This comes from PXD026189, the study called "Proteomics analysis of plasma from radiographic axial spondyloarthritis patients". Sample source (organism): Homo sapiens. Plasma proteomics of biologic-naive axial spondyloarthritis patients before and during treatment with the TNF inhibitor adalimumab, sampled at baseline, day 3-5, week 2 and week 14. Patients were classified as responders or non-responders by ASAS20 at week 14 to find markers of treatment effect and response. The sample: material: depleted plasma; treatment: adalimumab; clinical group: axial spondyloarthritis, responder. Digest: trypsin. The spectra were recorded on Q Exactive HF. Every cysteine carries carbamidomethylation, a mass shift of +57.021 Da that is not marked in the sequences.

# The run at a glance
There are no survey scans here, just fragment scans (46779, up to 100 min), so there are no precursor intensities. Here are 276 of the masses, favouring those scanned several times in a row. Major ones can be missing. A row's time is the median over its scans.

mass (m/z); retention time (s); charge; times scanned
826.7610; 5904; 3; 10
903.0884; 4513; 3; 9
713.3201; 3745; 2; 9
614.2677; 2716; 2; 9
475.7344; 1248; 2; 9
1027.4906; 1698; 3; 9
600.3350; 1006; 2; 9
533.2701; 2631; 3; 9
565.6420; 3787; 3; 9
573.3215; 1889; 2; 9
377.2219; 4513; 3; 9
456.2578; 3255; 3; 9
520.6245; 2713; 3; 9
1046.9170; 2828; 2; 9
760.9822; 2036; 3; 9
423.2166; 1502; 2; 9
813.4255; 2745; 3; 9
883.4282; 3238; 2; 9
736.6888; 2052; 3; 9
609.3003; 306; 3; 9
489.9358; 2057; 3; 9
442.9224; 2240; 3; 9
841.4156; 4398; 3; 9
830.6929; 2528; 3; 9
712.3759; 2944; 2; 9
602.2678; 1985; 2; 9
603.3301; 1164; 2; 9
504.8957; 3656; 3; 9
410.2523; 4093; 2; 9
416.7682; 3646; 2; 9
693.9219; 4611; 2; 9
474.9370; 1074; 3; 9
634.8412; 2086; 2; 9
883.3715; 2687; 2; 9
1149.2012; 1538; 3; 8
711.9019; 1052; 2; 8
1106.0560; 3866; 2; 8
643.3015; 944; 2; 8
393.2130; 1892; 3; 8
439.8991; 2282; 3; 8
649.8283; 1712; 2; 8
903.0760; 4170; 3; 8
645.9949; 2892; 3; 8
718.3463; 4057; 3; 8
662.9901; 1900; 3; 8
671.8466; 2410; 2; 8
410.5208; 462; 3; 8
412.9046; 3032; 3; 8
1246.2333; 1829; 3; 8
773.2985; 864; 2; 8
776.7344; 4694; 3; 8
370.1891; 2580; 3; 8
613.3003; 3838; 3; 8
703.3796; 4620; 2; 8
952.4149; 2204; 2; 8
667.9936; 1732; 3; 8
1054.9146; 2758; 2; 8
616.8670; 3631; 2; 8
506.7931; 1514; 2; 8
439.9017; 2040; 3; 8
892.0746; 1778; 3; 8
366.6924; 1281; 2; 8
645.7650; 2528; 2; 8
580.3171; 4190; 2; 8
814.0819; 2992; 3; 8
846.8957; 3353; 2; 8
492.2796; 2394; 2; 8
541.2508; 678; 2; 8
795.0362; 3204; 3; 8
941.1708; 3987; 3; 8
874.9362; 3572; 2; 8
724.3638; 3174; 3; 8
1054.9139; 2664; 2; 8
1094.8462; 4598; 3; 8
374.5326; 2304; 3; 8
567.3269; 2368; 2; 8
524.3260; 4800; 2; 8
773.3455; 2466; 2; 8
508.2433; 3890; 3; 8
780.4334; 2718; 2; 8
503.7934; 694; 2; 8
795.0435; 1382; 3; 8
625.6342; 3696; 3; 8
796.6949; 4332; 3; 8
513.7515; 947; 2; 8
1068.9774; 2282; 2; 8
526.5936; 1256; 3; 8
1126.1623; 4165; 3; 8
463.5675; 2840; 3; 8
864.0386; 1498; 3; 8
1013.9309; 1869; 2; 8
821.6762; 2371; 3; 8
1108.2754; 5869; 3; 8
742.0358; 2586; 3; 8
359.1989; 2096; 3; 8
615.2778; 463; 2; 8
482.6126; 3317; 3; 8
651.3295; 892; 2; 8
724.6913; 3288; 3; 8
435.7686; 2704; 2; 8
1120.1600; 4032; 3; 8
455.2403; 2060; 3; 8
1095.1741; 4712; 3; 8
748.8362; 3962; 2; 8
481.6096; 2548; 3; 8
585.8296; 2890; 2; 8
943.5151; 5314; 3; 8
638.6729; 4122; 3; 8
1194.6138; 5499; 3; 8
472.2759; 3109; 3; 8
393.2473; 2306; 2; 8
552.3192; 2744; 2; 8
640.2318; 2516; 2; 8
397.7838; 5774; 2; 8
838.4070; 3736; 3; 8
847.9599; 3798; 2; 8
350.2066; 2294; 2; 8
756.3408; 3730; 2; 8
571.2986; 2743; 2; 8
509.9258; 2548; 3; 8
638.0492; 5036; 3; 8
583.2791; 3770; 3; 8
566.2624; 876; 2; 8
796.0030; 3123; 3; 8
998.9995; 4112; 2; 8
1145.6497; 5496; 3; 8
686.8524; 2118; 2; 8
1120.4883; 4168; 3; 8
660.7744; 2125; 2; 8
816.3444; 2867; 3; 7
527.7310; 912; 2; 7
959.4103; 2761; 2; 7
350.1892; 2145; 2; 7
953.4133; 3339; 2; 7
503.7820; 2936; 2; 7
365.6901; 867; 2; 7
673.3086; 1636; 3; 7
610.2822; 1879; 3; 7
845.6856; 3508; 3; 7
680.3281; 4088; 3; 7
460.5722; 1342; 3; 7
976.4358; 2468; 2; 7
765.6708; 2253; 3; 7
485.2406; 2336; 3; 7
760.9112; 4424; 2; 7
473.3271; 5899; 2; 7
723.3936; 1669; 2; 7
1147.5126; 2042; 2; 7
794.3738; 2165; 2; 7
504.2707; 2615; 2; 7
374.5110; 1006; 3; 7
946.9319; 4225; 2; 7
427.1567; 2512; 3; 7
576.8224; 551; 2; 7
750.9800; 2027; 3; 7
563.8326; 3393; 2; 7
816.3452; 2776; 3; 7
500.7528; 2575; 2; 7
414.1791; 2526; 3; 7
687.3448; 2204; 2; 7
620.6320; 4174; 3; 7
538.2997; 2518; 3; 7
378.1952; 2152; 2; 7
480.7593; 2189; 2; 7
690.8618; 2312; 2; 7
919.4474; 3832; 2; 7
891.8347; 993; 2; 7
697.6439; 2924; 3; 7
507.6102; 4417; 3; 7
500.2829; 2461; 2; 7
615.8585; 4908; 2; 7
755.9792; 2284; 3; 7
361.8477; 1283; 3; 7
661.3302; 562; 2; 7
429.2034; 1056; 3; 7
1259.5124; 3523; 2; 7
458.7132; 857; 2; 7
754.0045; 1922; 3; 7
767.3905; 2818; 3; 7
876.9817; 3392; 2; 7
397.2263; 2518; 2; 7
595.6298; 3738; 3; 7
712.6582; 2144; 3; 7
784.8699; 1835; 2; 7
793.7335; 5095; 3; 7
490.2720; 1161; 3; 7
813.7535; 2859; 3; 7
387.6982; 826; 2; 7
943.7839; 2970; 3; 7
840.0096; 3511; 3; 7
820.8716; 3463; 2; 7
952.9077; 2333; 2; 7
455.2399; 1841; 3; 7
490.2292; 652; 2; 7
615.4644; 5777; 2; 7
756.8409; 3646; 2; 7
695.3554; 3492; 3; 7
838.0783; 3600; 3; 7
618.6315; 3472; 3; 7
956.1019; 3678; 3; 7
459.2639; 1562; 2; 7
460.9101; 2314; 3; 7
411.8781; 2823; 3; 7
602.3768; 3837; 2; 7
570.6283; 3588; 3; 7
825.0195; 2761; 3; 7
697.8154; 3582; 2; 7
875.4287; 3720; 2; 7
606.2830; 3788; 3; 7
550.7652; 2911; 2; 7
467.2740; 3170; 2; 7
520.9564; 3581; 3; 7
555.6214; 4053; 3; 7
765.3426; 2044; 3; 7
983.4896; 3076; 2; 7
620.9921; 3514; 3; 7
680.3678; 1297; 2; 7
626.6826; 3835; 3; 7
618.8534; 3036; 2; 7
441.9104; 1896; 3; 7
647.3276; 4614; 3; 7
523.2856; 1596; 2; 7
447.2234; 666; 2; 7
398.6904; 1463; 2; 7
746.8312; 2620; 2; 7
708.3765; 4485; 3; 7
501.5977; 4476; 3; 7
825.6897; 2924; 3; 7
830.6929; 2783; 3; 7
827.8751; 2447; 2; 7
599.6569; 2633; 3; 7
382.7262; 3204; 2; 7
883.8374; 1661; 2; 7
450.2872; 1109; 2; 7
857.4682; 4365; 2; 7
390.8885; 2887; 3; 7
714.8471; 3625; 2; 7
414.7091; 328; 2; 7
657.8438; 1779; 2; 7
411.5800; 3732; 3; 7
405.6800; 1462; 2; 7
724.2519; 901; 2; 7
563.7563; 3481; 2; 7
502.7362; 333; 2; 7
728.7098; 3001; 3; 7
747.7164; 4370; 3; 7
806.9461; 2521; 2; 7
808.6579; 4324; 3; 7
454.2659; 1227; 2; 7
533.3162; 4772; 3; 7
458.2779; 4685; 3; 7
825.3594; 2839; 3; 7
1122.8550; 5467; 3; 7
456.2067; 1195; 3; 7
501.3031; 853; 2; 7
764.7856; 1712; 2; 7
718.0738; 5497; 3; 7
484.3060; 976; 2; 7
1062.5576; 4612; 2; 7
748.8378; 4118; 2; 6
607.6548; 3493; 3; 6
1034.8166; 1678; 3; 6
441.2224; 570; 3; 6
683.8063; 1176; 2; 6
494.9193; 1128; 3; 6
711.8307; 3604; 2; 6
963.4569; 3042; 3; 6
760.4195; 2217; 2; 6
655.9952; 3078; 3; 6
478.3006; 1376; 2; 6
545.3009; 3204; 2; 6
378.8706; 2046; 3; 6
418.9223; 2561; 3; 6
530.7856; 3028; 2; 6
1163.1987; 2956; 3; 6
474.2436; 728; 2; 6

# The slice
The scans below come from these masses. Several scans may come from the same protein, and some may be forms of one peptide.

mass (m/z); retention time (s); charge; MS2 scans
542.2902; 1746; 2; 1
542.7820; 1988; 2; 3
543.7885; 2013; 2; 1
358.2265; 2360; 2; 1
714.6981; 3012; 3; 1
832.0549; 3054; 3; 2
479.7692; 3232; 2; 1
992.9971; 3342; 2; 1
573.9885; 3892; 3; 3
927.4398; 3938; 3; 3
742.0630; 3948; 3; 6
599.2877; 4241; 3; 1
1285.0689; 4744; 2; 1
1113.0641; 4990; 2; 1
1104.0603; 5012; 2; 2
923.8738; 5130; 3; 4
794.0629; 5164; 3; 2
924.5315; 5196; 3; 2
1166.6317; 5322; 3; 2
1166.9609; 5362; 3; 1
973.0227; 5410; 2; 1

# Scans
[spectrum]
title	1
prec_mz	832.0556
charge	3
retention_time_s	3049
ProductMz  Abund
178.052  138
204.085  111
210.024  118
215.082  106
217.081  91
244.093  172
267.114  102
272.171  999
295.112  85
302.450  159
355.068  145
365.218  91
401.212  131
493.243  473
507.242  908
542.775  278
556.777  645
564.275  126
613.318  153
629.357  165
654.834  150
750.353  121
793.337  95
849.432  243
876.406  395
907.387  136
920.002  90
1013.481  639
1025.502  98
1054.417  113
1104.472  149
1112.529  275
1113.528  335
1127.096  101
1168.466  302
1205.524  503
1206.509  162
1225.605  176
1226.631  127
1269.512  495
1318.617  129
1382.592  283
What each peak is:
- 272.171: y(2) +PR
- 401.212: y(3) +E
- 564.275: y(4) +Y
- 793.337: y(6) +NN(deam)
- 907.387: y(7) +N
- 1054.417: y(8) +M(ox)
- 1168.466: y(9) +N
- 1269.512: y(10) +T
- 1382.592: y(11) +I
- 244.093: b(2) +DQ
- 876.406: b(7)
- 1013.481: b(8) +H
- 507.242: b(8)^2
- 1112.529: b(9) +V
- 556.777: b(9)^2
- 613.318: b(10)^2 +I
- 1104.472: y(9)-CH4SO
- 654.834: b(11)-H2O^2
- 1113.528: b(9)+i
Top hit: DQTIRFDHVITNM(ox)NNN(deam)YEPR - 0.70 / DQTIRFDHVITNM(ox)NN(deam)NYEPR - 0.25
The peaks do not settle the modification site.
Protein: Complement C1q subcomponent subunit B (C1QB, P02746)

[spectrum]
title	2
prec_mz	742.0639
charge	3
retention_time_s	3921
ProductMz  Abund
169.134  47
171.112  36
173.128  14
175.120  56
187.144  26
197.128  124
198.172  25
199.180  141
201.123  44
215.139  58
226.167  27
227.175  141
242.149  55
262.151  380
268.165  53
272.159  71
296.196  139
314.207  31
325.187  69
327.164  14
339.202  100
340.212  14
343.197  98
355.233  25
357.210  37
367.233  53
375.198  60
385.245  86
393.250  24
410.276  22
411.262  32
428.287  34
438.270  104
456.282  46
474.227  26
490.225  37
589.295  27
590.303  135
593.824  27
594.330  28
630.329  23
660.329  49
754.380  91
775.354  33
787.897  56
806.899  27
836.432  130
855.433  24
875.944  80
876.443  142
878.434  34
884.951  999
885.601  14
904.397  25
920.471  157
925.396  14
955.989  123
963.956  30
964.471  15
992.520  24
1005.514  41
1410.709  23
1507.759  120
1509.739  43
What each peak is:
- 175.120: y(1) +R
- 262.151: y(2) +S
- 474.227: y(4) +PD
- 630.329: y(5) +R
- 787.897: y(15)^2
- 836.432: y(16)^2 +P
- 884.951: y(17)^2 +P
- 920.471: y(18)^2 +A
- 955.989: y(19)^2 +A
- 1005.514: y(20)^2 +V
- 215.139: b(2) +LT
- 314.207: b(3) +V
- 385.245: b(4) +A
- 456.282: b(5) +A
- 855.433: y(7)-NH3
- 875.944: y(17)-H2O^2
- 876.443: y(17)-NH3^2
- 197.128: b(2)-H2O
- 296.196: b(3)-H2O
- 367.233: b(4)-H2O
- 438.270: b(5)-H2O
- 187.144: a(2)
- 428.287: a(5)
- 171.112: internal-VA
- 173.128: internal-TV-CO
- 201.123: internal-TV
- 242.149: internal-VAA
- 272.159: internal-TVA
- 339.202: internal-VAAP
- 343.197: internal-TVAA
Top hit: LTVAAPPSGGPGFLSIERPDSR - 0.90
Protein: Complement C4-A (C4A, P0C0L4) (or a close relative)

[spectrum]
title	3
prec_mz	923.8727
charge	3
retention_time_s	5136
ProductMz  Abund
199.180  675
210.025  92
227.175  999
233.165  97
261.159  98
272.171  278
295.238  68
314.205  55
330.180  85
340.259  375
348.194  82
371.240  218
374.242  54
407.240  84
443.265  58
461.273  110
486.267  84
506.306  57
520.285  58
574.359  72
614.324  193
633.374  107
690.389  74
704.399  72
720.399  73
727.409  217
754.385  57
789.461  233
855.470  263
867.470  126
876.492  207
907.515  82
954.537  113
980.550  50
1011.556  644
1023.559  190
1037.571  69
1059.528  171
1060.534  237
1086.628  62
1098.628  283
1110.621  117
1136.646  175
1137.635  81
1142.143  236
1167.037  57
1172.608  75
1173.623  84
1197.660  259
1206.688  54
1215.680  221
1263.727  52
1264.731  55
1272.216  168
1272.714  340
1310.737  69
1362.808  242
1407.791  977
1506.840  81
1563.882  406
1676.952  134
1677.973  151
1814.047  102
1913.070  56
What each peak is:
- 272.171: y(2) +PR
- 371.240: y(3) +V
- 486.267: y(4) +D
- 614.324: y(5) +Q
- 727.409: y(6) +L
- 855.470: y(7) +Q
- 954.537: y(8) +V
- 1011.556: y(9) +G
- 1110.621: y(10) +V
- 1197.660: y(11) +S
- 1310.737: y(12) +L
- 1407.791: y(13) +P
- 704.399: y(13)^2
- 1563.882: y(15) +GV
- 1676.952: y(16) +L
- 907.515: y(17)^2 +H
- 1098.628: y(21)^2
- 1142.143: y(22)^2 +S
- 1215.680: y(23)^2 +F
- 1272.216: y(24)^2 +L
- 227.175: b(2) +LL
- 340.259: b(3) +L
- 574.359: b(5) +FS
- 1362.808: b(13)
- 199.180: a(2)
- 233.165: internal-LF-CO
- 261.159: internal-LF
- 330.180: internal-LFS-H2O
- 348.194: internal-LFS
- 374.242: internal-LLF
- 407.240: internal-VHLG
- 461.273: internal-LLFS
- 520.285: internal-PSVVH
- 633.374: internal-PSVVHL
- 1272.714: y(24)^2+i
Top hit: LLLFSPSVVHLGVPLSVGVQLQDVPR - 0.99
Protein: Complement C4-A (C4A, P0C0L4) (or a close relative)

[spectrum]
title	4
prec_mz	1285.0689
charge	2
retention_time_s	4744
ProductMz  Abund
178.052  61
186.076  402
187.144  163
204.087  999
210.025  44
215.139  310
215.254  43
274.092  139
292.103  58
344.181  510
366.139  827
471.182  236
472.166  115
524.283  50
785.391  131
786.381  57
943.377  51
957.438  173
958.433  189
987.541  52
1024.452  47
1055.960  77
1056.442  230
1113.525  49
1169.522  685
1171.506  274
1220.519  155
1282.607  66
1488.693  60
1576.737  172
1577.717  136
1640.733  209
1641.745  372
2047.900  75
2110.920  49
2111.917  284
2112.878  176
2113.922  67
What each peak is:
- 524.283: y(4)
- 785.391: y(6) +FN
- 957.438: y(8) +GD
- 1169.522: y(10) +PD
- 1282.607: y(11) +I
- 2112.878: y(19)
- 215.139: b(2) +TL
- 344.181: b(3) +E
- 1577.717: y(14)-CH4SO
- 187.144: a(2)
- 472.166: internal-PGN(deam)SD
Top hit: TLEIPGN(deam)SDPN(deam)M(ox)IPDGDFNSYVR - 0.55 / TLEIPGNSDPN(deam)M(ox)IPDGDFNSYVR picked at isotope +1 - 0.15 / TLEIPGN(deam)SDPNM(ox)IPDGDFNSYVR picked at isotope +1 - 0.10
Deamidation and a 13C precursor both add about 1 Da.
Protein: Complement C4-A (C4A, P0C0L4) (or a close relative), if the peptide is right

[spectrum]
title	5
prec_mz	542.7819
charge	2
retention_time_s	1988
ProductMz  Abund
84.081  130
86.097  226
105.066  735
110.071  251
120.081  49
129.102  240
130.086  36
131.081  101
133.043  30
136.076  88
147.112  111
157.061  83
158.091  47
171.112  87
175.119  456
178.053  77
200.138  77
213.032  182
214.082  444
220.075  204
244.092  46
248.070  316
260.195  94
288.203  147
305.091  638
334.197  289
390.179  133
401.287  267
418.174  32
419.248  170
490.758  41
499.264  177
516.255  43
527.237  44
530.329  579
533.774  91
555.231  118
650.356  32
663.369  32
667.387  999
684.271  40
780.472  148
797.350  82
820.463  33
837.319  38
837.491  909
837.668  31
What each peak is:
- 175.119: y(1) +R
- 288.203: y(2) +L
- 401.287: y(3) +L
- 530.329: y(4) +Q(deam)
- 667.387: y(5) +H
- 334.197: y(5)^2
- 780.472: y(6) +L
- 837.491: y(7) +G
- 419.248: y(7)^2
- 499.264: y(8)^2 +C
- 248.070: b(2) +SC
- 305.091: b(3) +G
- 418.174: b(4) +L
- 555.231: b(5) +H
- 684.271: b(6) +Q(deam)
- 797.350: b(7) +L
- 158.091: y(1)-NH3
- 650.356: y(5)-NH3
- 820.463: y(7)-NH3
- 390.179: b(7)-H2O^2
- 220.075: a(2)
- 527.237: a(5)
- 533.774: precursor-H2O^2
- 171.112: internal-GL
- 86.097: immonium L/I
- 110.071: immonium H
- 133.043: immonium C(cam)
Top hit: SCGLHQ(deam)LLR - 0.99
Protein: Complement C4-A (C4A, P0C0L4) (or a close relative)

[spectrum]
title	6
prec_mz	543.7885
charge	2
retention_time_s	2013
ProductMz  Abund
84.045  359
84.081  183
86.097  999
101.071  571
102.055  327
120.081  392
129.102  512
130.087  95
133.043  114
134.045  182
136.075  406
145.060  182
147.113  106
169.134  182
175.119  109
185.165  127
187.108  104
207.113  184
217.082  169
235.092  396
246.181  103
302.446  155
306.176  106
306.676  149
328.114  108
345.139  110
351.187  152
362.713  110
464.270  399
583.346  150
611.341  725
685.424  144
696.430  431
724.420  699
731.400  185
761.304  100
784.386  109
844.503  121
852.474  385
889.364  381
What each peak is:
- 134.045: y(1) +D
- 235.092: y(2) +T
- 351.187: b(3) +RGH
- 464.270: b(4) +L
- 611.341: b(5) +F
- 306.176: b(5)^2
- 724.420: b(6) +L
- 362.713: b(6)^2
- 852.474: b(7) +Q
- 217.082: y(2)-H2O
- 345.139: y(3)-H2O
- 583.346: a(5)
- 696.430: a(6)
- 84.045: immonium Q-NH3
- 86.097: immonium L/I
- 101.071: immonium Q
- 120.081: immonium F
Top hit: RGHLFLQTD - 0.99
Protein: Complement C4-A (C4A, P0C0L4) (or a close relative)

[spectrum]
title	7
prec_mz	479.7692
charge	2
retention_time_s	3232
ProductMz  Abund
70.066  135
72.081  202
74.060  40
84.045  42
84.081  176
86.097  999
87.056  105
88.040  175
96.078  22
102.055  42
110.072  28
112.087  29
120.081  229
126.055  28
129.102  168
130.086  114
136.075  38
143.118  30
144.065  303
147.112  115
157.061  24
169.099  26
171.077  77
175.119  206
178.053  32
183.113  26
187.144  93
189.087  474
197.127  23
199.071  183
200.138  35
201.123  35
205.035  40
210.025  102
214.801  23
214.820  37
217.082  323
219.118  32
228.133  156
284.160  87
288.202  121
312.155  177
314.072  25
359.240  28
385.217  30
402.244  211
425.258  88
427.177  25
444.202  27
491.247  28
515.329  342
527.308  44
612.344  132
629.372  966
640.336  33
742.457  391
What each peak is:
- 175.119: y(1) +R
- 288.202: y(2) +L
- 402.244: y(3) +N
- 515.329: y(4) +L
- 629.372: y(5) +N
- 742.457: y(6) +L
- 217.082: b(2) +DT
- 385.217: y(3)-NH3
- 612.344: y(5)-NH3
- 199.071: b(2)-H2O
- 312.155: b(3)-H2O
- 427.177: b(4)-NH3
- 88.040: a(1)
- 189.087: a(2)
- 200.138: internal-LN-CO
- 228.133: internal-LN
- 74.060: immonium T
- 86.097: immonium L/I
- 87.056: immonium N
- 112.087: immonium R-NH3
Top hit: DTLNLNLR - 0.99
Protein: Complement C4-A (C4A, P0C0L4) (or a close relative)

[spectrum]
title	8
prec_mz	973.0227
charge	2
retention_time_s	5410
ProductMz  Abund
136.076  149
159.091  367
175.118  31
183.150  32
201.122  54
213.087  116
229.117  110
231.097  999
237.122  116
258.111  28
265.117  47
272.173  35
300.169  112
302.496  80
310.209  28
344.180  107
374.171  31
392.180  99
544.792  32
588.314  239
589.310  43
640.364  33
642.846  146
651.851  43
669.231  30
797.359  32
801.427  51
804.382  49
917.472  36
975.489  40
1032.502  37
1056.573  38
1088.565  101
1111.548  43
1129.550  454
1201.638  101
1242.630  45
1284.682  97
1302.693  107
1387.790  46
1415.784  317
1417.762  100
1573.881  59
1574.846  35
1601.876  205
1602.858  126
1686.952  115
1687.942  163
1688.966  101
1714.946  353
What each peak is:
- 231.097: y(2) +PD
- 344.180: y(3) +L
- 229.117: b(2) +VE
- 975.489: b(8)
- 1088.565: b(9) +I
- 544.792: b(9)^2
- 1201.638: b(10) +L
- 1302.693: b(11) +T
- 651.851: b(11)^2
- 1415.784: b(12) +L
- 1601.876: b(13) +W
- 801.427: b(13)^2
- 1714.946: b(14) +L
- 213.087: y(2)-H2O
- 1284.682: b(11)-H2O
- 642.846: b(11)-H2O^2
- 201.122: a(2)
- 1387.790: a(12)
- 1686.952: a(14)
- 272.173: internal-LW-CO
- 300.169: internal-LW
- 159.091: immonium W
- 1687.942: a(14)+i
Top hit: VETVDRFQILTLWLPD - 0.99
Protein: Complement C4-A (C4A, P0C0L4) (or a close relative)

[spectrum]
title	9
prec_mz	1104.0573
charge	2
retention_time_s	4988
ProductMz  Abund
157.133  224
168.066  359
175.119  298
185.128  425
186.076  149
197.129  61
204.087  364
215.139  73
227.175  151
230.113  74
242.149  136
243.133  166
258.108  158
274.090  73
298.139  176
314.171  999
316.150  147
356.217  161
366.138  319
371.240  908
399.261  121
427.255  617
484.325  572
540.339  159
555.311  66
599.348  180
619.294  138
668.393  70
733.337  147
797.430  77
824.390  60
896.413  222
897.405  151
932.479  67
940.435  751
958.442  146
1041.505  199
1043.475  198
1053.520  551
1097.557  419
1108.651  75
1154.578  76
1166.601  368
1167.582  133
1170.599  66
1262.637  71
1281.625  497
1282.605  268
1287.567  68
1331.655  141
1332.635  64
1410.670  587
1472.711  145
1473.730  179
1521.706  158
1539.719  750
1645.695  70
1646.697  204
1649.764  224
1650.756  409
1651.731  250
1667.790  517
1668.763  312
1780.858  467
What each peak is:
- 175.119: y(1) +R
- 371.240: y(3) +PV
- 484.325: y(4) +I
- 599.348: y(5) +D
- 940.435: y(8) +D(-h2o)ED
- 1053.520: y(9) +I
- 1166.601: y(10) +L
- 1281.625: y(11) +D
- 1410.670: y(12) +E
- 1539.719: y(13) +E
- 1667.790: y(14) +Q
- 1780.858: y(15) +L
- 185.128: b(2) +AL
- 314.171: b(3) +E
- 427.255: b(4) +I
- 540.339: b(5) +L
- 668.393: b(6) +Q
- 797.430: b(7) +E
- 1041.505: b(9) +ED
- 1521.706: y(13)-H2O
- 1649.764: y(14)-H2O
- 1650.756: y(14)-NH3
- 157.133: a(2)
- 399.261: a(4)
- 197.129: internal-PV
- 215.139: internal-LE-CO
- 227.175: internal-IL
- 230.113: internal-QE-CO
- 242.149: internal-LQ
- 243.133: internal-LE
- 258.108: internal-QE
- 356.217: internal-LEI
Top hit: ALEILQEEDLID(-h2o)EDDIPVR - 0.35 / ALEILQEEDLIDED(-h2o)DIPVR - 0.35 / ALEILQEEDLIDE(-h2o)DDIPVR - 0.20
The peaks do not settle the modification site.
Protein: Complement C4-A (C4A, P0C0L4) (or a close relative)

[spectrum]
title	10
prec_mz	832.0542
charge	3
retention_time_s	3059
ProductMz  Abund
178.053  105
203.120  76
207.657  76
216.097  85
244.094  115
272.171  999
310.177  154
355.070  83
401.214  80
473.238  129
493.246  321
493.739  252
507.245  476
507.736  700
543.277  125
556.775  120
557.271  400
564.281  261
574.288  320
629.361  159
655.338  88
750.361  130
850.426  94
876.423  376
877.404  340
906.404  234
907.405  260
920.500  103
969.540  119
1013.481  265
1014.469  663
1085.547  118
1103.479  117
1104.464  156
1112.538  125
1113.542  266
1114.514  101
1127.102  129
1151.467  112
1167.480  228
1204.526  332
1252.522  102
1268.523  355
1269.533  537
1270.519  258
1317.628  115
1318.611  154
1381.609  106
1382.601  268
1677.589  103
What each peak is:
- 272.171: y(2) +PR
- 401.214: y(3) +E
- 564.281: y(4) +Y
- 906.404: y(7) +NNN
- 1269.533: y(10) +TN(deam)M(ox)
- 1382.601: y(11) +I
- 244.094: b(2) +DQ
- 876.423: b(7)
- 1013.481: b(8) +H
- 507.245: b(8)^2
- 1112.538: b(9) +V
- 556.775: b(9)^2
- 1104.464: y(9)-CH4SO
- 1318.611: y(11)-CH4SO
- 655.338: b(11)-NH3^2
- 1103.479: b(18)-NH3^2
- 216.097: a(2)
- 907.405: y(7)+i
Top hit: DQTIRFDHVITN(deam)M(ox)NNNYEPR - 0.25 / DQ(deam)TIRFDHVITNM(ox)NNNYEPR - 0.25 / DQTIRFDHVITNM(ox)NNNYEPR picked at isotope +1 - 0.15 / DQTIRFDHVITNM(ox)NNN(deam)YEPR - 0.10
Protein: Complement C1q subcomponent subunit B (C1QB, P02746), if the peptide is right

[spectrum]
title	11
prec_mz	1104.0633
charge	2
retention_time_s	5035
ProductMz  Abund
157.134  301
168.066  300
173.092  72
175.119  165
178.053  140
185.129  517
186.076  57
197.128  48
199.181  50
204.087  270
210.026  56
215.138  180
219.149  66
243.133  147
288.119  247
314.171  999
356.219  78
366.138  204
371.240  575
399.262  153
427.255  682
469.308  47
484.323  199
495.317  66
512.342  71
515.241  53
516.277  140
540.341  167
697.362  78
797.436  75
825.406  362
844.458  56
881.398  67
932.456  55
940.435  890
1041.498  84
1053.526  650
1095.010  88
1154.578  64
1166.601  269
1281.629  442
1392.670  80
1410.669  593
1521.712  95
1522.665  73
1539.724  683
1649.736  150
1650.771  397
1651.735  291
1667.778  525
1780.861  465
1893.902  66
What each peak is:
- 175.119: y(1) +R
- 371.240: y(3) +PV
- 484.323: y(4) +I
- 825.406: y(7) +EDD(-h2o)
- 940.435: y(8) +D
- 1053.526: y(9) +I
- 1166.601: y(10) +L
- 1281.629: y(11) +D
- 1410.669: y(12) +E
- 1539.724: y(13) +E
- 1667.778: y(14) +Q
- 1780.861: y(15) +L
- 185.129: b(2) +AL
- 314.171: b(3) +E
- 427.255: b(4) +I
- 540.341: b(5) +L
- 797.436: b(7) +QE
- 1041.498: b(9) +ED
- 1154.578: b(10) +L
- 1392.670: y(12)-H2O
- 1521.712: y(13)-H2O
- 157.134: a(2)
- 399.262: a(4)
- 512.342: a(5)
- 197.128: internal-PV
- 215.138: internal-LE-CO
- 243.133: internal-LE
- 356.219: internal-LEI
Top hit: ALEILQEEDLIDEDD(-h2o)IPVR - 0.35 / ALEILQEEDLIDED(-h2o)DIPVR - 0.35 / ALEILQEEDLIDE(-h2o)DDIPVR - 0.20
The peaks do not settle the modification site.
Protein: Complement C4-A (C4A, P0C0L4) (or a close relative)

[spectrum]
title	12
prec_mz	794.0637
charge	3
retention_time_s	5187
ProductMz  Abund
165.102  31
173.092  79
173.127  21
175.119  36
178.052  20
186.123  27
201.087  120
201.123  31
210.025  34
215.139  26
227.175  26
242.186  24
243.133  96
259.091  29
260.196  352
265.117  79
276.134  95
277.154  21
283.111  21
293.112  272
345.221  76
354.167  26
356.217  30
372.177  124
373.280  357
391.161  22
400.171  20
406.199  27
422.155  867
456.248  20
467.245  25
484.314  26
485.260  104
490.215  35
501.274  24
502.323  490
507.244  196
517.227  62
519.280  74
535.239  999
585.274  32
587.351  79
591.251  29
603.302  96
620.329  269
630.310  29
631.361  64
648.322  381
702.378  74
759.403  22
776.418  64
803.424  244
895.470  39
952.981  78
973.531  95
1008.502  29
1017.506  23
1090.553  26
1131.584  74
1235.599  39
What each peak is:
- 175.119: y(1) +R
- 345.221: y(3) +GL
- 587.351: y(5) +LQ(deam)
- 702.378: y(6) +D
- 803.424: y(7) +T
- 973.531: y(9) +GI
- 1235.599: y(11) +N(deam)M(ox)
- 895.470: y(16)^2
- 952.981: y(17)^2 +D
- 1090.553: y(19)^2 +FQ
- 201.087: b(2) +AE
- 1008.502: y(18)-NH3^2
- 173.092: a(2)
Top hit: AEFQDALEKLN(deam)M(ox)GITDLQ(deam)GLR - 0.98
Protein: Complement C4-A (C4A, P0C0L4) (or a close relative)

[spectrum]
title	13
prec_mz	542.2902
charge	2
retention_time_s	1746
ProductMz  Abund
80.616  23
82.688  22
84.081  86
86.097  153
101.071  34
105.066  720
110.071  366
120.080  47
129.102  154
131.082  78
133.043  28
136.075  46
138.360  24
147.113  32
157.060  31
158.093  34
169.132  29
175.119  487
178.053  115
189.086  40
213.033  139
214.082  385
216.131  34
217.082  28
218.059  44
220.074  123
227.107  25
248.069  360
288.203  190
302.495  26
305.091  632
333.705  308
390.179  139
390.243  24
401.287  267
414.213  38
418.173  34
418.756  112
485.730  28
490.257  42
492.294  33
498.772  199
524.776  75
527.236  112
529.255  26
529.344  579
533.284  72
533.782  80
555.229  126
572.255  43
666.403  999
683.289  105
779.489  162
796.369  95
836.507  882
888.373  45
Compared with scan 5, this peptide measures about 0.98 Da lighter. Recurring here: scan 5's b(2), b(3), b(4), b(5), y(1), y(2) and y(3). Shifted by that mass, divided by the ion's charge: that scan's b(6) to 683.289, b(7) to 796.369, y(4) to 529.344, y(5) to 666.403, y(5)^2 to 333.705.
What each peak is:
- 175.119: y(1) +R
- 288.203: y(2) +L
- 401.287: y(3) +L
- 529.344: y(4) +Q
- 666.403: y(5) +H
- 333.705: y(5)^2
- 779.489: y(6) +L
- 390.243: y(6)^2
- 836.507: y(7) +G
- 418.756: y(7)^2
- 498.772: y(8)^2 +C
- 248.069: b(2) +SC
- 305.091: b(3) +G
- 418.173: b(4) +L
- 555.229: b(5) +H
- 683.289: b(6) +Q
- 796.369: b(7) +L
- 158.093: y(1)-NH3
- 490.257: y(8)-NH3^2
- 390.179: b(7)-NH3^2
- 220.074: a(2)
- 527.236: a(5)
- 533.284: precursor-H2O^2
- 533.782: precursor-NH3^2
- 218.059: internal-CG
- 492.294: internal-LHQL
- 86.097: immonium L/I
- 101.071: immonium Q
- 110.071: immonium H
- 133.043: immonium C(cam)
Top hit: SCGLHQLLR - 0.99
Protein: Complement C4-A (C4A, P0C0L4) (or a close relative)

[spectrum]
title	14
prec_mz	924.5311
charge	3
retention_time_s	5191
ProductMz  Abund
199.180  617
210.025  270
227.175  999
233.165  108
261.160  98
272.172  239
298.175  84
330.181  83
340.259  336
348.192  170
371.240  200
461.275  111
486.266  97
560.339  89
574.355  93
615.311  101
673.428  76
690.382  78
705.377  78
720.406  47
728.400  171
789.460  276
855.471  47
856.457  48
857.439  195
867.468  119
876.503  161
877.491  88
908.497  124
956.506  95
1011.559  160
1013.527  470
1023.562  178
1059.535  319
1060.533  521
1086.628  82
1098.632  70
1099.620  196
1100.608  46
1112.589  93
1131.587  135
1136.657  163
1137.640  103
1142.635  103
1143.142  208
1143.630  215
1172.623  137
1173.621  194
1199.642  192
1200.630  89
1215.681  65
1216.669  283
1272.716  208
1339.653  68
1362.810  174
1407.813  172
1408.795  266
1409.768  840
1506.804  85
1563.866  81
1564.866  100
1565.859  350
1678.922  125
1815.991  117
Against scan 3, the neutral mass is about 1.98 Da heavier. The peaks in common include scan 3's b(2), b(3), b(5), b(13), y(2), y(3) and y(4). Moved by the same mass: scan 3's y(7) to 857.439, y(8) to 956.506, y(9) to 1013.527, y(10) to 1112.589, y(11) to 1199.642.
What each peak is:
- 272.172: y(2) +PR
- 371.240: y(3) +V
- 486.266: y(4) +D
- 615.311: y(5) +Q(deam)
- 728.400: y(6) +L
- 857.439: y(7) +Q(deam)
- 956.506: y(8) +V
- 1013.527: y(9) +G
- 1112.589: y(10) +V
- 1199.642: y(11) +S
- 1409.768: y(13) +PL
- 705.377: y(13)^2
- 1565.859: y(15) +GV
- 1678.922: y(16) +L
- 1815.991: y(17) +H
- 908.497: y(17)^2
- 1099.620: y(21)^2
- 1143.142: y(22)^2 +S
- 1216.669: y(23)^2 +F
- 227.175: b(2) +LL
- 340.259: b(3) +L
- 574.355: b(5) +FS
- 1362.810: b(13)
- 199.180: a(2)
- 233.165: internal-LF-CO
- 261.160: internal-LF
- 298.175: internal-PLS
- 330.181: internal-LFS-H2O
- 348.192: internal-LFS
- 461.275: internal-LLFS
Top hit: LLLFSPSVVHLGVPLSVGVQ(deam)LQ(deam)DVPR - 0.98
Protein: Complement C4-A (C4A, P0C0L4) (or a close relative)

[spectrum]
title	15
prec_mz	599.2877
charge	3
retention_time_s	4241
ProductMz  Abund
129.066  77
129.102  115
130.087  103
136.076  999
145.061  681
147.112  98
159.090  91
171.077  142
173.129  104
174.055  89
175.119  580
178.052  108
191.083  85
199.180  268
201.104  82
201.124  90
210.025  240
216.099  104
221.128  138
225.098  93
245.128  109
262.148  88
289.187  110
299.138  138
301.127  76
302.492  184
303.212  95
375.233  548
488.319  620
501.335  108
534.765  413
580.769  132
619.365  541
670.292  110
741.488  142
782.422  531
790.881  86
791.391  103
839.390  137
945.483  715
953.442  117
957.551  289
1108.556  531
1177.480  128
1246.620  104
What each peak is:
- 175.119: y(1) +R
- 262.148: y(2) +S
- 375.233: y(3) +L
- 488.319: y(4) +I
- 619.365: y(5) +M
- 782.422: y(6) +Y
- 945.483: y(7) +Y
- 1108.556: y(8) +Y
- 790.881: y(12)^2
- 145.061: b(2) +SG
- 216.099: b(3) +A
- 1177.480: b(10)
- 245.128: y(2)-NH3
- 299.138: b(4)-H2O
- 670.292: b(7)-H2O
- 129.066: internal-GA
- 173.129: internal-LS-CO
- 201.124: internal-LS
- 225.098: internal-SH
- 301.127: internal-HY
- 136.076: immonium Y
Top hit: SGATFSHYYYMILSR - 0.99
Protein: Complement C4-A (C4A, P0C0L4) (or a close relative)

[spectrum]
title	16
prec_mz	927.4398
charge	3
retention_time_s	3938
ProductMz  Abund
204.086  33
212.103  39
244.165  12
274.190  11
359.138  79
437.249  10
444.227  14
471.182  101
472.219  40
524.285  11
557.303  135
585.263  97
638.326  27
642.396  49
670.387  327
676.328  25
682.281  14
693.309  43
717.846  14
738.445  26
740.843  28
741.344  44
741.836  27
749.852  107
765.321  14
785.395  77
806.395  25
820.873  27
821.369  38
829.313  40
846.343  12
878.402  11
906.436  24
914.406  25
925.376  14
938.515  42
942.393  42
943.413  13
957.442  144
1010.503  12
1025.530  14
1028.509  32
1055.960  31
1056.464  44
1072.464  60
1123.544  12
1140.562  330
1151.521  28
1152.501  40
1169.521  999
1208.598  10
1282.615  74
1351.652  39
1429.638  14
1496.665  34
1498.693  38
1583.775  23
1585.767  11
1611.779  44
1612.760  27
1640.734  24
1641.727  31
What each peak is:
- 274.190: y(2) +VR
- 437.249: y(3) +Y
- 524.285: y(4) +S
- 638.326: y(5) +N
- 785.395: y(6) +F
- 957.442: y(8) +GD
- 1072.464: y(9) +D
- 1169.521: y(10) +P
- 585.263: y(10)^2
- 1282.615: y(11) +I
- 1429.638: y(12) +M(ox)
- 1640.734: y(14) +PN
- 820.873: y(14)^2
- 1055.960: y(19)^2
- 557.303: b(5)
- 670.387: b(6) +I
- 938.515: b(9) +PGN
- 1025.530: b(10) +S
- 1140.562: b(11) +D
- 1351.652: b(13) +PN
- 676.328: b(13)^2
- 1498.693: b(14) +M(ox)
- 749.852: b(14)^2
- 1611.779: b(15) +I
- 806.395: b(15)^2
- 1151.521: y(10)-H2O
- 1152.501: y(10)-NH3
- 1123.544: b(11)-NH3
- 740.843: b(14)-H2O^2
- 741.344: b(14)-NH3^2
- 642.396: a(6)
- 1583.775: a(15)
- 212.103: internal-PN
- 359.138: internal-PNM(ox)
- 471.182: internal-PGNSD
- 472.219: internal-PNM(ox)I
- 821.369: y(14)^2+i
- 1056.464: y(19)^2+i
- 1641.727: y(14)+i
Top hit: GRTLEIPGNSDPNM(ox)IPDGDFNSYVR - 0.99
Protein: Complement C4-A (C4A, P0C0L4) (or a close relative)

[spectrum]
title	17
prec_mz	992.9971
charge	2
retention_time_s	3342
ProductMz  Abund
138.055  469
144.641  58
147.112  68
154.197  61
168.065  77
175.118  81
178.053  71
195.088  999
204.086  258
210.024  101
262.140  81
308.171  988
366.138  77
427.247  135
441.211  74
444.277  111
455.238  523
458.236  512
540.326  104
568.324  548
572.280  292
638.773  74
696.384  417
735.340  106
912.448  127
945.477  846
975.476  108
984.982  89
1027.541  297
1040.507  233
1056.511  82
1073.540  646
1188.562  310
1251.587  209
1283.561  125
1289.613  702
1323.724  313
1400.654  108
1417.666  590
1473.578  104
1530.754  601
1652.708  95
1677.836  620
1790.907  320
What each peak is:
- 175.118: y(1) +R
- 458.236: y(4) +PGQ(deam)
- 572.280: y(5) +N
- 735.340: y(6) +Y
- 945.477: y(8) +PI
- 1073.540: y(9) +Q
- 1188.562: y(10) +D
- 1289.613: y(11) +T
- 1417.666: y(12) +Q
- 1530.754: y(13) +L
- 1677.836: y(14) +F
- 1790.907: y(15) +L
- 195.088: b(2) +GH
- 308.171: b(3) +L
- 455.238: b(4) +F
- 568.324: b(5) +L
- 696.384: b(6) +Q
- 912.448: b(8) +TD
- 1040.507: b(9) +Q
- 441.211: y(4)-NH3
- 1056.511: y(9)-NH3
- 1400.654: y(12)-NH3
- 427.247: a(4)
- 540.326: a(5)
Top hit: GHLFLQTDQPIYNPGQ(deam)R - 0.95
Protein: Complement C4-A (C4A, P0C0L4) (or a close relative)

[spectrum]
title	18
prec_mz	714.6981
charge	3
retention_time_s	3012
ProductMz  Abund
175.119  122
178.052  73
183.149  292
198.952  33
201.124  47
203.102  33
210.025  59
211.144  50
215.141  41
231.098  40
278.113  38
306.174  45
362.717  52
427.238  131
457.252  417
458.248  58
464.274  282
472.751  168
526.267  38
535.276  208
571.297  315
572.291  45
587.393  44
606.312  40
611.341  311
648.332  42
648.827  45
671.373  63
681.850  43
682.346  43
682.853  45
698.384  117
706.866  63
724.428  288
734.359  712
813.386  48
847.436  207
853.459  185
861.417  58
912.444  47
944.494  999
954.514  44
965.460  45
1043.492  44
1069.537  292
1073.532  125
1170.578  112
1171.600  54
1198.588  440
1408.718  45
Relative to scan 17, the neutral mass is about 157.09 Da heavier. The peaks in common include that scan's y(1) and y(9). Shifted by that mass: that scan's b(6) to 853.459 (b(7) here), b(8) to 1069.537 (b(9) here).
What each peak is:
- 175.119: y(1) +R
- 457.252: y(4) +PGQ
- 571.297: y(5) +N
- 734.359: y(6) +Y
- 847.436: y(7) +I
- 944.494: y(8) +P
- 472.751: y(8)^2
- 1073.532: y(9) +Q(deam)
- 464.274: b(4)
- 611.341: b(5) +F
- 306.174: b(5)^2
- 724.428: b(6) +L
- 362.717: b(6)^2
- 853.459: b(7) +Q(deam)
- 427.238: b(7)^2
- 954.514: b(8) +T
- 1069.537: b(9) +D
- 535.276: b(9)^2
- 1198.588: b(10) +Q(deam)
- 648.332: b(11)^2 +P
- 1408.718: b(12) +I
- 526.267: b(9)-H2O^2
- 183.149: internal-PI-CO
- 203.102: internal-Q(deam)T-CO
- 211.144: internal-PI
- 231.098: internal-Q(deam)T
- 278.113: internal-YN
Top hit: RGHLFLQ(deam)TDQ(deam)PIYNPGQR - 0.99
Protein: Complement C4-A (C4A, P0C0L4) (or a close relative)

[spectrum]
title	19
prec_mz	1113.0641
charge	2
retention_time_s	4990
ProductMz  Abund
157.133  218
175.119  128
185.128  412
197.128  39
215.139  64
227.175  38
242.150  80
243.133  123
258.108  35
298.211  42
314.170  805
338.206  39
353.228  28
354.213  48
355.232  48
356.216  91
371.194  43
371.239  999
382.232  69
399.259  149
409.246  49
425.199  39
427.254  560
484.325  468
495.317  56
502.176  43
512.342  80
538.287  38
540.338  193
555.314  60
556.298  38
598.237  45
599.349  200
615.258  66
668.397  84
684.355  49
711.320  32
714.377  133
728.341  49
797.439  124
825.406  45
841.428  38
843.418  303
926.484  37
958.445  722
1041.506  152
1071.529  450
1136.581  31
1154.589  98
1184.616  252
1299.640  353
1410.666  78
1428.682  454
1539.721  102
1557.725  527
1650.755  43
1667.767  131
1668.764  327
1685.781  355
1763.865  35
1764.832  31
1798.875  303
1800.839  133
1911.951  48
What each peak is:
- 175.119: y(1) +R
- 371.239: y(3) +PV
- 484.325: y(4) +I
- 599.349: y(5) +D
- 714.377: y(6) +D
- 843.418: y(7) +E
- 958.445: y(8) +D
- 1071.529: y(9) +I
- 1184.616: y(10) +L
- 1299.640: y(11) +D
- 1428.682: y(12) +E
- 1557.725: y(13) +E
- 1685.781: y(14) +Q
- 1798.875: y(15) +L
- 1911.951: y(16) +I
- 185.128: b(2) +AL
- 314.170: b(3) +E
- 427.254: b(4) +I
- 540.338: b(5) +L
- 668.397: b(6) +Q
- 797.439: b(7) +E
- 926.484: b(8) +E
- 1041.506: b(9) +D
- 1154.589: b(10) +L
- 353.228: y(3)-H2O
- 354.213: y(3)-NH3
- 825.406: y(7)-H2O
- 1410.666: y(12)-H2O
- 1539.721: y(13)-H2O
- 1667.767: y(14)-H2O
- 1668.764: y(14)-NH3
- 409.246: b(4)-H2O
- 1136.581: b(10)-H2O
- 157.133: a(2)
- 399.259: a(4)
- 512.342: a(5)
- 197.128: internal-PV
- 215.139: internal-LE-CO
- 227.175: internal-IL
- 242.150: internal-LQ
- 243.133: internal-LE
- 258.108: internal-QE
- 338.206: internal-LEI-H2O
- 355.232: internal-ILQ
- 356.216: internal-LEI
- 371.194: internal-LQE
- 502.176: internal-QEED
Top hit: ALEILQEEDLIDEDDIPVR - 0.99
Protein: Complement C4-A (C4A, P0C0L4) (or a close relative)

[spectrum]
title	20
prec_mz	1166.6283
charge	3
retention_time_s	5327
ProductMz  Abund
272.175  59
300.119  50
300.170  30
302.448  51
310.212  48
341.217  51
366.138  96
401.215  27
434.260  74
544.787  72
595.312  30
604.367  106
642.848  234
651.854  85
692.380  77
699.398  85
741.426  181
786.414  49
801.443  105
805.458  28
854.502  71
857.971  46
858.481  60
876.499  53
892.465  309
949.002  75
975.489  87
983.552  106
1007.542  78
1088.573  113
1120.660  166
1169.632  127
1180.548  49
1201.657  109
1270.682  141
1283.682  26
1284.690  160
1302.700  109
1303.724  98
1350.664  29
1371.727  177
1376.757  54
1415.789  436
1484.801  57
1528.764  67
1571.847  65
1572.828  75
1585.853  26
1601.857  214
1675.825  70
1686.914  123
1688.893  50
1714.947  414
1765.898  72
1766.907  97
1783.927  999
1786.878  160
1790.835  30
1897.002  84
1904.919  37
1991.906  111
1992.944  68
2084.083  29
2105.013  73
Relative to scan 8, this peptide measures about 1552.83 Da heavier. The peaks in common include that scan's b(9)^2, b(10), b(11), b(11)^2, b(12), b(13), b(13)^2 and b(14). Shifted by that mass: scan 8's y(2) to 1783.927 (y(16) here), y(3) to 1897.002 (y(17) here).
What each peak is:
- 434.260: y(4)
- 604.367: y(6) +GL
- 741.426: y(7) +H
- 854.502: y(8) +I
- 983.552: y(9) +E
- 1169.632: y(10) +W
- 1270.682: y(11) +T
- 1371.727: y(12) +T
- 1484.801: y(13) +L
- 1571.847: y(14) +S
- 786.414: y(14)^2
- 1783.927: y(16) +PD
- 892.465: y(16)^2
- 1897.002: y(17) +L
- 949.002: y(17)^2
- 975.489: b(8)
- 1088.573: b(9) +I
- 544.787: b(9)^2
- 1201.657: b(10) +L
- 1302.700: b(11) +T
- 651.854: b(11)^2
- 1415.789: b(12) +L
- 1601.857: b(13) +W
- 801.443: b(13)^2
- 1714.947: b(14) +L
- 857.971: b(14)^2
- 1007.542: b(17)^2 +PDS
- 1765.898: y(16)-H2O
- 1766.907: y(16)-NH3
- 1284.690: b(11)-H2O
- 642.848: b(11)-H2O^2
- 699.398: b(12)-H2O^2
- 272.175: internal-LW-CO
- 300.119: internal-PDS
- 300.170: internal-LW
- 401.215: internal-TLW
Top hit: VETVDRFQILTLWLPDSLTTWEIHGLSLSK - 0.99
Protein: Complement C4-A (C4A, P0C0L4) (or a close relative)

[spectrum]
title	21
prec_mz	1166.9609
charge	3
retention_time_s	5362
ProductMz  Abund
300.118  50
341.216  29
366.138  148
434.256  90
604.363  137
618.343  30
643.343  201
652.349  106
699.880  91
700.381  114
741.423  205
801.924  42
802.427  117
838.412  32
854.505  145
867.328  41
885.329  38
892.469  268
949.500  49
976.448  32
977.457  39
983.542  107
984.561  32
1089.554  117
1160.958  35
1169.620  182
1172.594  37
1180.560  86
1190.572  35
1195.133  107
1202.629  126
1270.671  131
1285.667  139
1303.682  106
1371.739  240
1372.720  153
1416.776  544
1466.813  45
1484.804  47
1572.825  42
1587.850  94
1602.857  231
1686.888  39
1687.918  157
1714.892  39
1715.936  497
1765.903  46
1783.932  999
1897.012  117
Relative to scan 20, this peptide measures about 1.00 Da heavier. Recurring here: that scan's y(9), y(10), y(11), y(12), y(13), y(16), y(16)^2 and y(17). Moved by the same mass, divided by the ion's charge: that scan's b(9) to 1089.554, b(10) to 1202.629, b(11) to 1303.682, b(11)^2 to 652.349, b(12) to 1416.776.
What each peak is:
- 434.256: y(4)
- 604.363: y(6) +GL
- 741.423: y(7) +H
- 854.505: y(8) +I
- 983.542: y(9) +E
- 1169.620: y(10) +W
- 1270.671: y(11) +T
- 1371.739: y(12) +T
- 1484.804: y(13) +L
- 1686.888: y(15) +DS
- 1783.932: y(16) +P
- 892.469: y(16)^2
- 1897.012: y(17) +L
- 1089.554: b(9)
- 1202.629: b(10) +L
- 1303.682: b(11) +T
- 652.349: b(11)^2
- 1416.776: b(12) +L
- 1602.857: b(13) +W
- 801.924: b(13)^2
- 1715.936: b(14) +L
- 1466.813: y(13)-H2O
- 1765.903: y(16)-H2O
- 1285.667: b(11)-H2O
- 643.343: b(11)-H2O^2
- 699.880: b(12)-H2O^2
- 700.381: b(12)-NH3^2
- 1160.958: precursor-H2O^3
- 300.118: internal-PDS
Top hit: VETVDRFQ(deam)ILTLWLPDSLTTWEIHGLSLSK - 0.85
Protein: Complement C4-A (C4A, P0C0L4) (or a close relative)

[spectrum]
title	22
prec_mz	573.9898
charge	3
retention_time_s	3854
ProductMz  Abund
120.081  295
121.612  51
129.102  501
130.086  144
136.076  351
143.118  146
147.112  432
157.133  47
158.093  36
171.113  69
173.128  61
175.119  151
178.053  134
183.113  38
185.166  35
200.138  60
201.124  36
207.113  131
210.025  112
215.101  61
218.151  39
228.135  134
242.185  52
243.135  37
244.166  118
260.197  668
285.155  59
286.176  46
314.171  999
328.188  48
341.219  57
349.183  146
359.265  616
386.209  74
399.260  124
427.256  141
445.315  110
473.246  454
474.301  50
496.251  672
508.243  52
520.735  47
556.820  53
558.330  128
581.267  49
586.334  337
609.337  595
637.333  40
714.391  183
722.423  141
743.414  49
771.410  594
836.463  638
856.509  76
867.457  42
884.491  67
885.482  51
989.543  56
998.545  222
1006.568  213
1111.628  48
What each peak is:
- 175.119: y(1) +R
- 349.183: y(3) +SS
- 496.251: y(4) +F
- 609.337: y(5) +L
- 722.423: y(6) +L
- 836.463: y(7) +N
- 1006.568: y(9) +GI
- 473.246: b(4)
- 586.334: b(5) +I
- 714.391: b(6) +Q
- 771.410: b(7) +G
- 386.209: b(7)^2
- 884.491: b(8) +I
- 998.545: b(9) +N
- 1111.628: b(10) +L
- 158.093: y(1)-NH3
- 989.543: y(9)-NH3
- 285.155: b(5)-NH3^2
- 867.457: b(8)-NH3
- 743.414: a(7)
- 143.118: internal-GI-CO
- 171.113: internal-GI
- 200.138: internal-NI-CO
- 228.135: internal-NI
- 341.219: internal-INL
- 120.081: immonium F
Top hit: RTTNIQGINLLFSSR - 0.99
Protein: Complement C4-A (C4A, P0C0L4) (or a close relative)

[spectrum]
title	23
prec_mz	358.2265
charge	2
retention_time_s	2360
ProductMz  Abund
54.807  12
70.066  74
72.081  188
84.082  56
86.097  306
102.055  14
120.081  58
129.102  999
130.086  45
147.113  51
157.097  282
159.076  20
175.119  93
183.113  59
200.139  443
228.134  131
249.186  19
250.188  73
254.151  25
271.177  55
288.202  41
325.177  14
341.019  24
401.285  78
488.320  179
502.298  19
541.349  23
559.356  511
What each peak is:
- 175.119: y(1) +R
- 288.202: y(2) +L
- 401.285: y(3) +L
- 488.320: y(4) +S
- 559.356: y(5) +A
- 157.097: b(2) +GV
- 228.134: b(3) +A
- 271.177: y(2)-NH3
- 541.349: y(5)-H2O
- 129.102: a(2)
- 200.139: a(3)
- 159.076: internal-AS
- 72.081: immonium V
- 86.097: immonium L/I
Top hit: GVASLLR - 0.98
Protein: Complement C4-A (C4A, P0C0L4) (or a close relative)

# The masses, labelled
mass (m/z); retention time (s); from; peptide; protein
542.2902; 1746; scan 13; SCGLHQLLR; C4A (or a close relative)
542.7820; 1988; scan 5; SCGLHQ(deam)LLR; C4A (or a close relative)
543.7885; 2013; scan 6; RGHLFLQTD; C4A (or a close relative)
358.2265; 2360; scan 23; GVASLLR; C4A (or a close relative)
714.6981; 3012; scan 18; RGHLFLQ(deam)TDQ(deam)PIYNPGQR; C4A (or a close relative)
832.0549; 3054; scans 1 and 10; DQTIRFDHVITNM(ox)NNN(deam)YEPR (site uncertain); C1QB
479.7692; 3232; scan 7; DTLNLNLR; C4A (or a close relative)
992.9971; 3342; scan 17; GHLFLQTDQPIYNPGQ(deam)R; C4A (or a close relative)
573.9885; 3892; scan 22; RTTNIQGINLLFSSR; C4A (or a close relative)
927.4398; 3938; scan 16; GRTLEIPGNSDPNM(ox)IPDGDFNSYVR; C4A (or a close relative)
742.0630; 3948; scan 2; LTVAAPPSGGPGFLSIERPDSR; C4A (or a close relative)
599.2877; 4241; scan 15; SGATFSHYYYMILSR; C4A (or a close relative)
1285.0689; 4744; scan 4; TLEIPGN(deam)SDPN(deam)M(ox)IPDGDFNSYVR (uncertain); C4A (or a close relative), if the peptide is right
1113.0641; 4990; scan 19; ALEILQEEDLIDEDDIPVR; C4A (or a close relative)
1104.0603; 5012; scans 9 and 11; ALEILQEEDLID(-h2o)EDDIPVR (site uncertain); C4A (or a close relative)
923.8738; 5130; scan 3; LLLFSPSVVHLGVPLSVGVQLQDVPR; C4A (or a close relative)
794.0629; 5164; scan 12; AEFQDALEKLN(deam)M(ox)GITDLQ(deam)GLR; C4A (or a close relative)
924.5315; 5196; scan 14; LLLFSPSVVHLGVPLSVGVQ(deam)LQ(deam)DVPR; C4A (or a close relative)
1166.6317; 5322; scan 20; VETVDRFQILTLWLPDSLTTWEIHGLSLSK; C4A (or a close relative)
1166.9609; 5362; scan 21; VETVDRFQ(deam)ILTLWLPDSLTTWEIHGLSLSK; C4A (or a close relative)
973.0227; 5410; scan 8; VETVDRFQILTLWLPD; C4A (or a close relative)

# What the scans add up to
- Scans 2, 3, 5, 6, 7, 8, 9, 11, 12, 13, 14, 15, 16, 17, 18, 19, 20, 21, 22 and 23: 15 peptides of Complement C4-A (C4A, P0C0L4). These scans cover residues 23-48, 96-104, 123-155, 317-337, 460-481, 487-494, 498-512, 757-775, 786-815, 955-979 and 999-1005 of its 1744 residues. Each could also come from a close relative. Scan 4 may belong here too.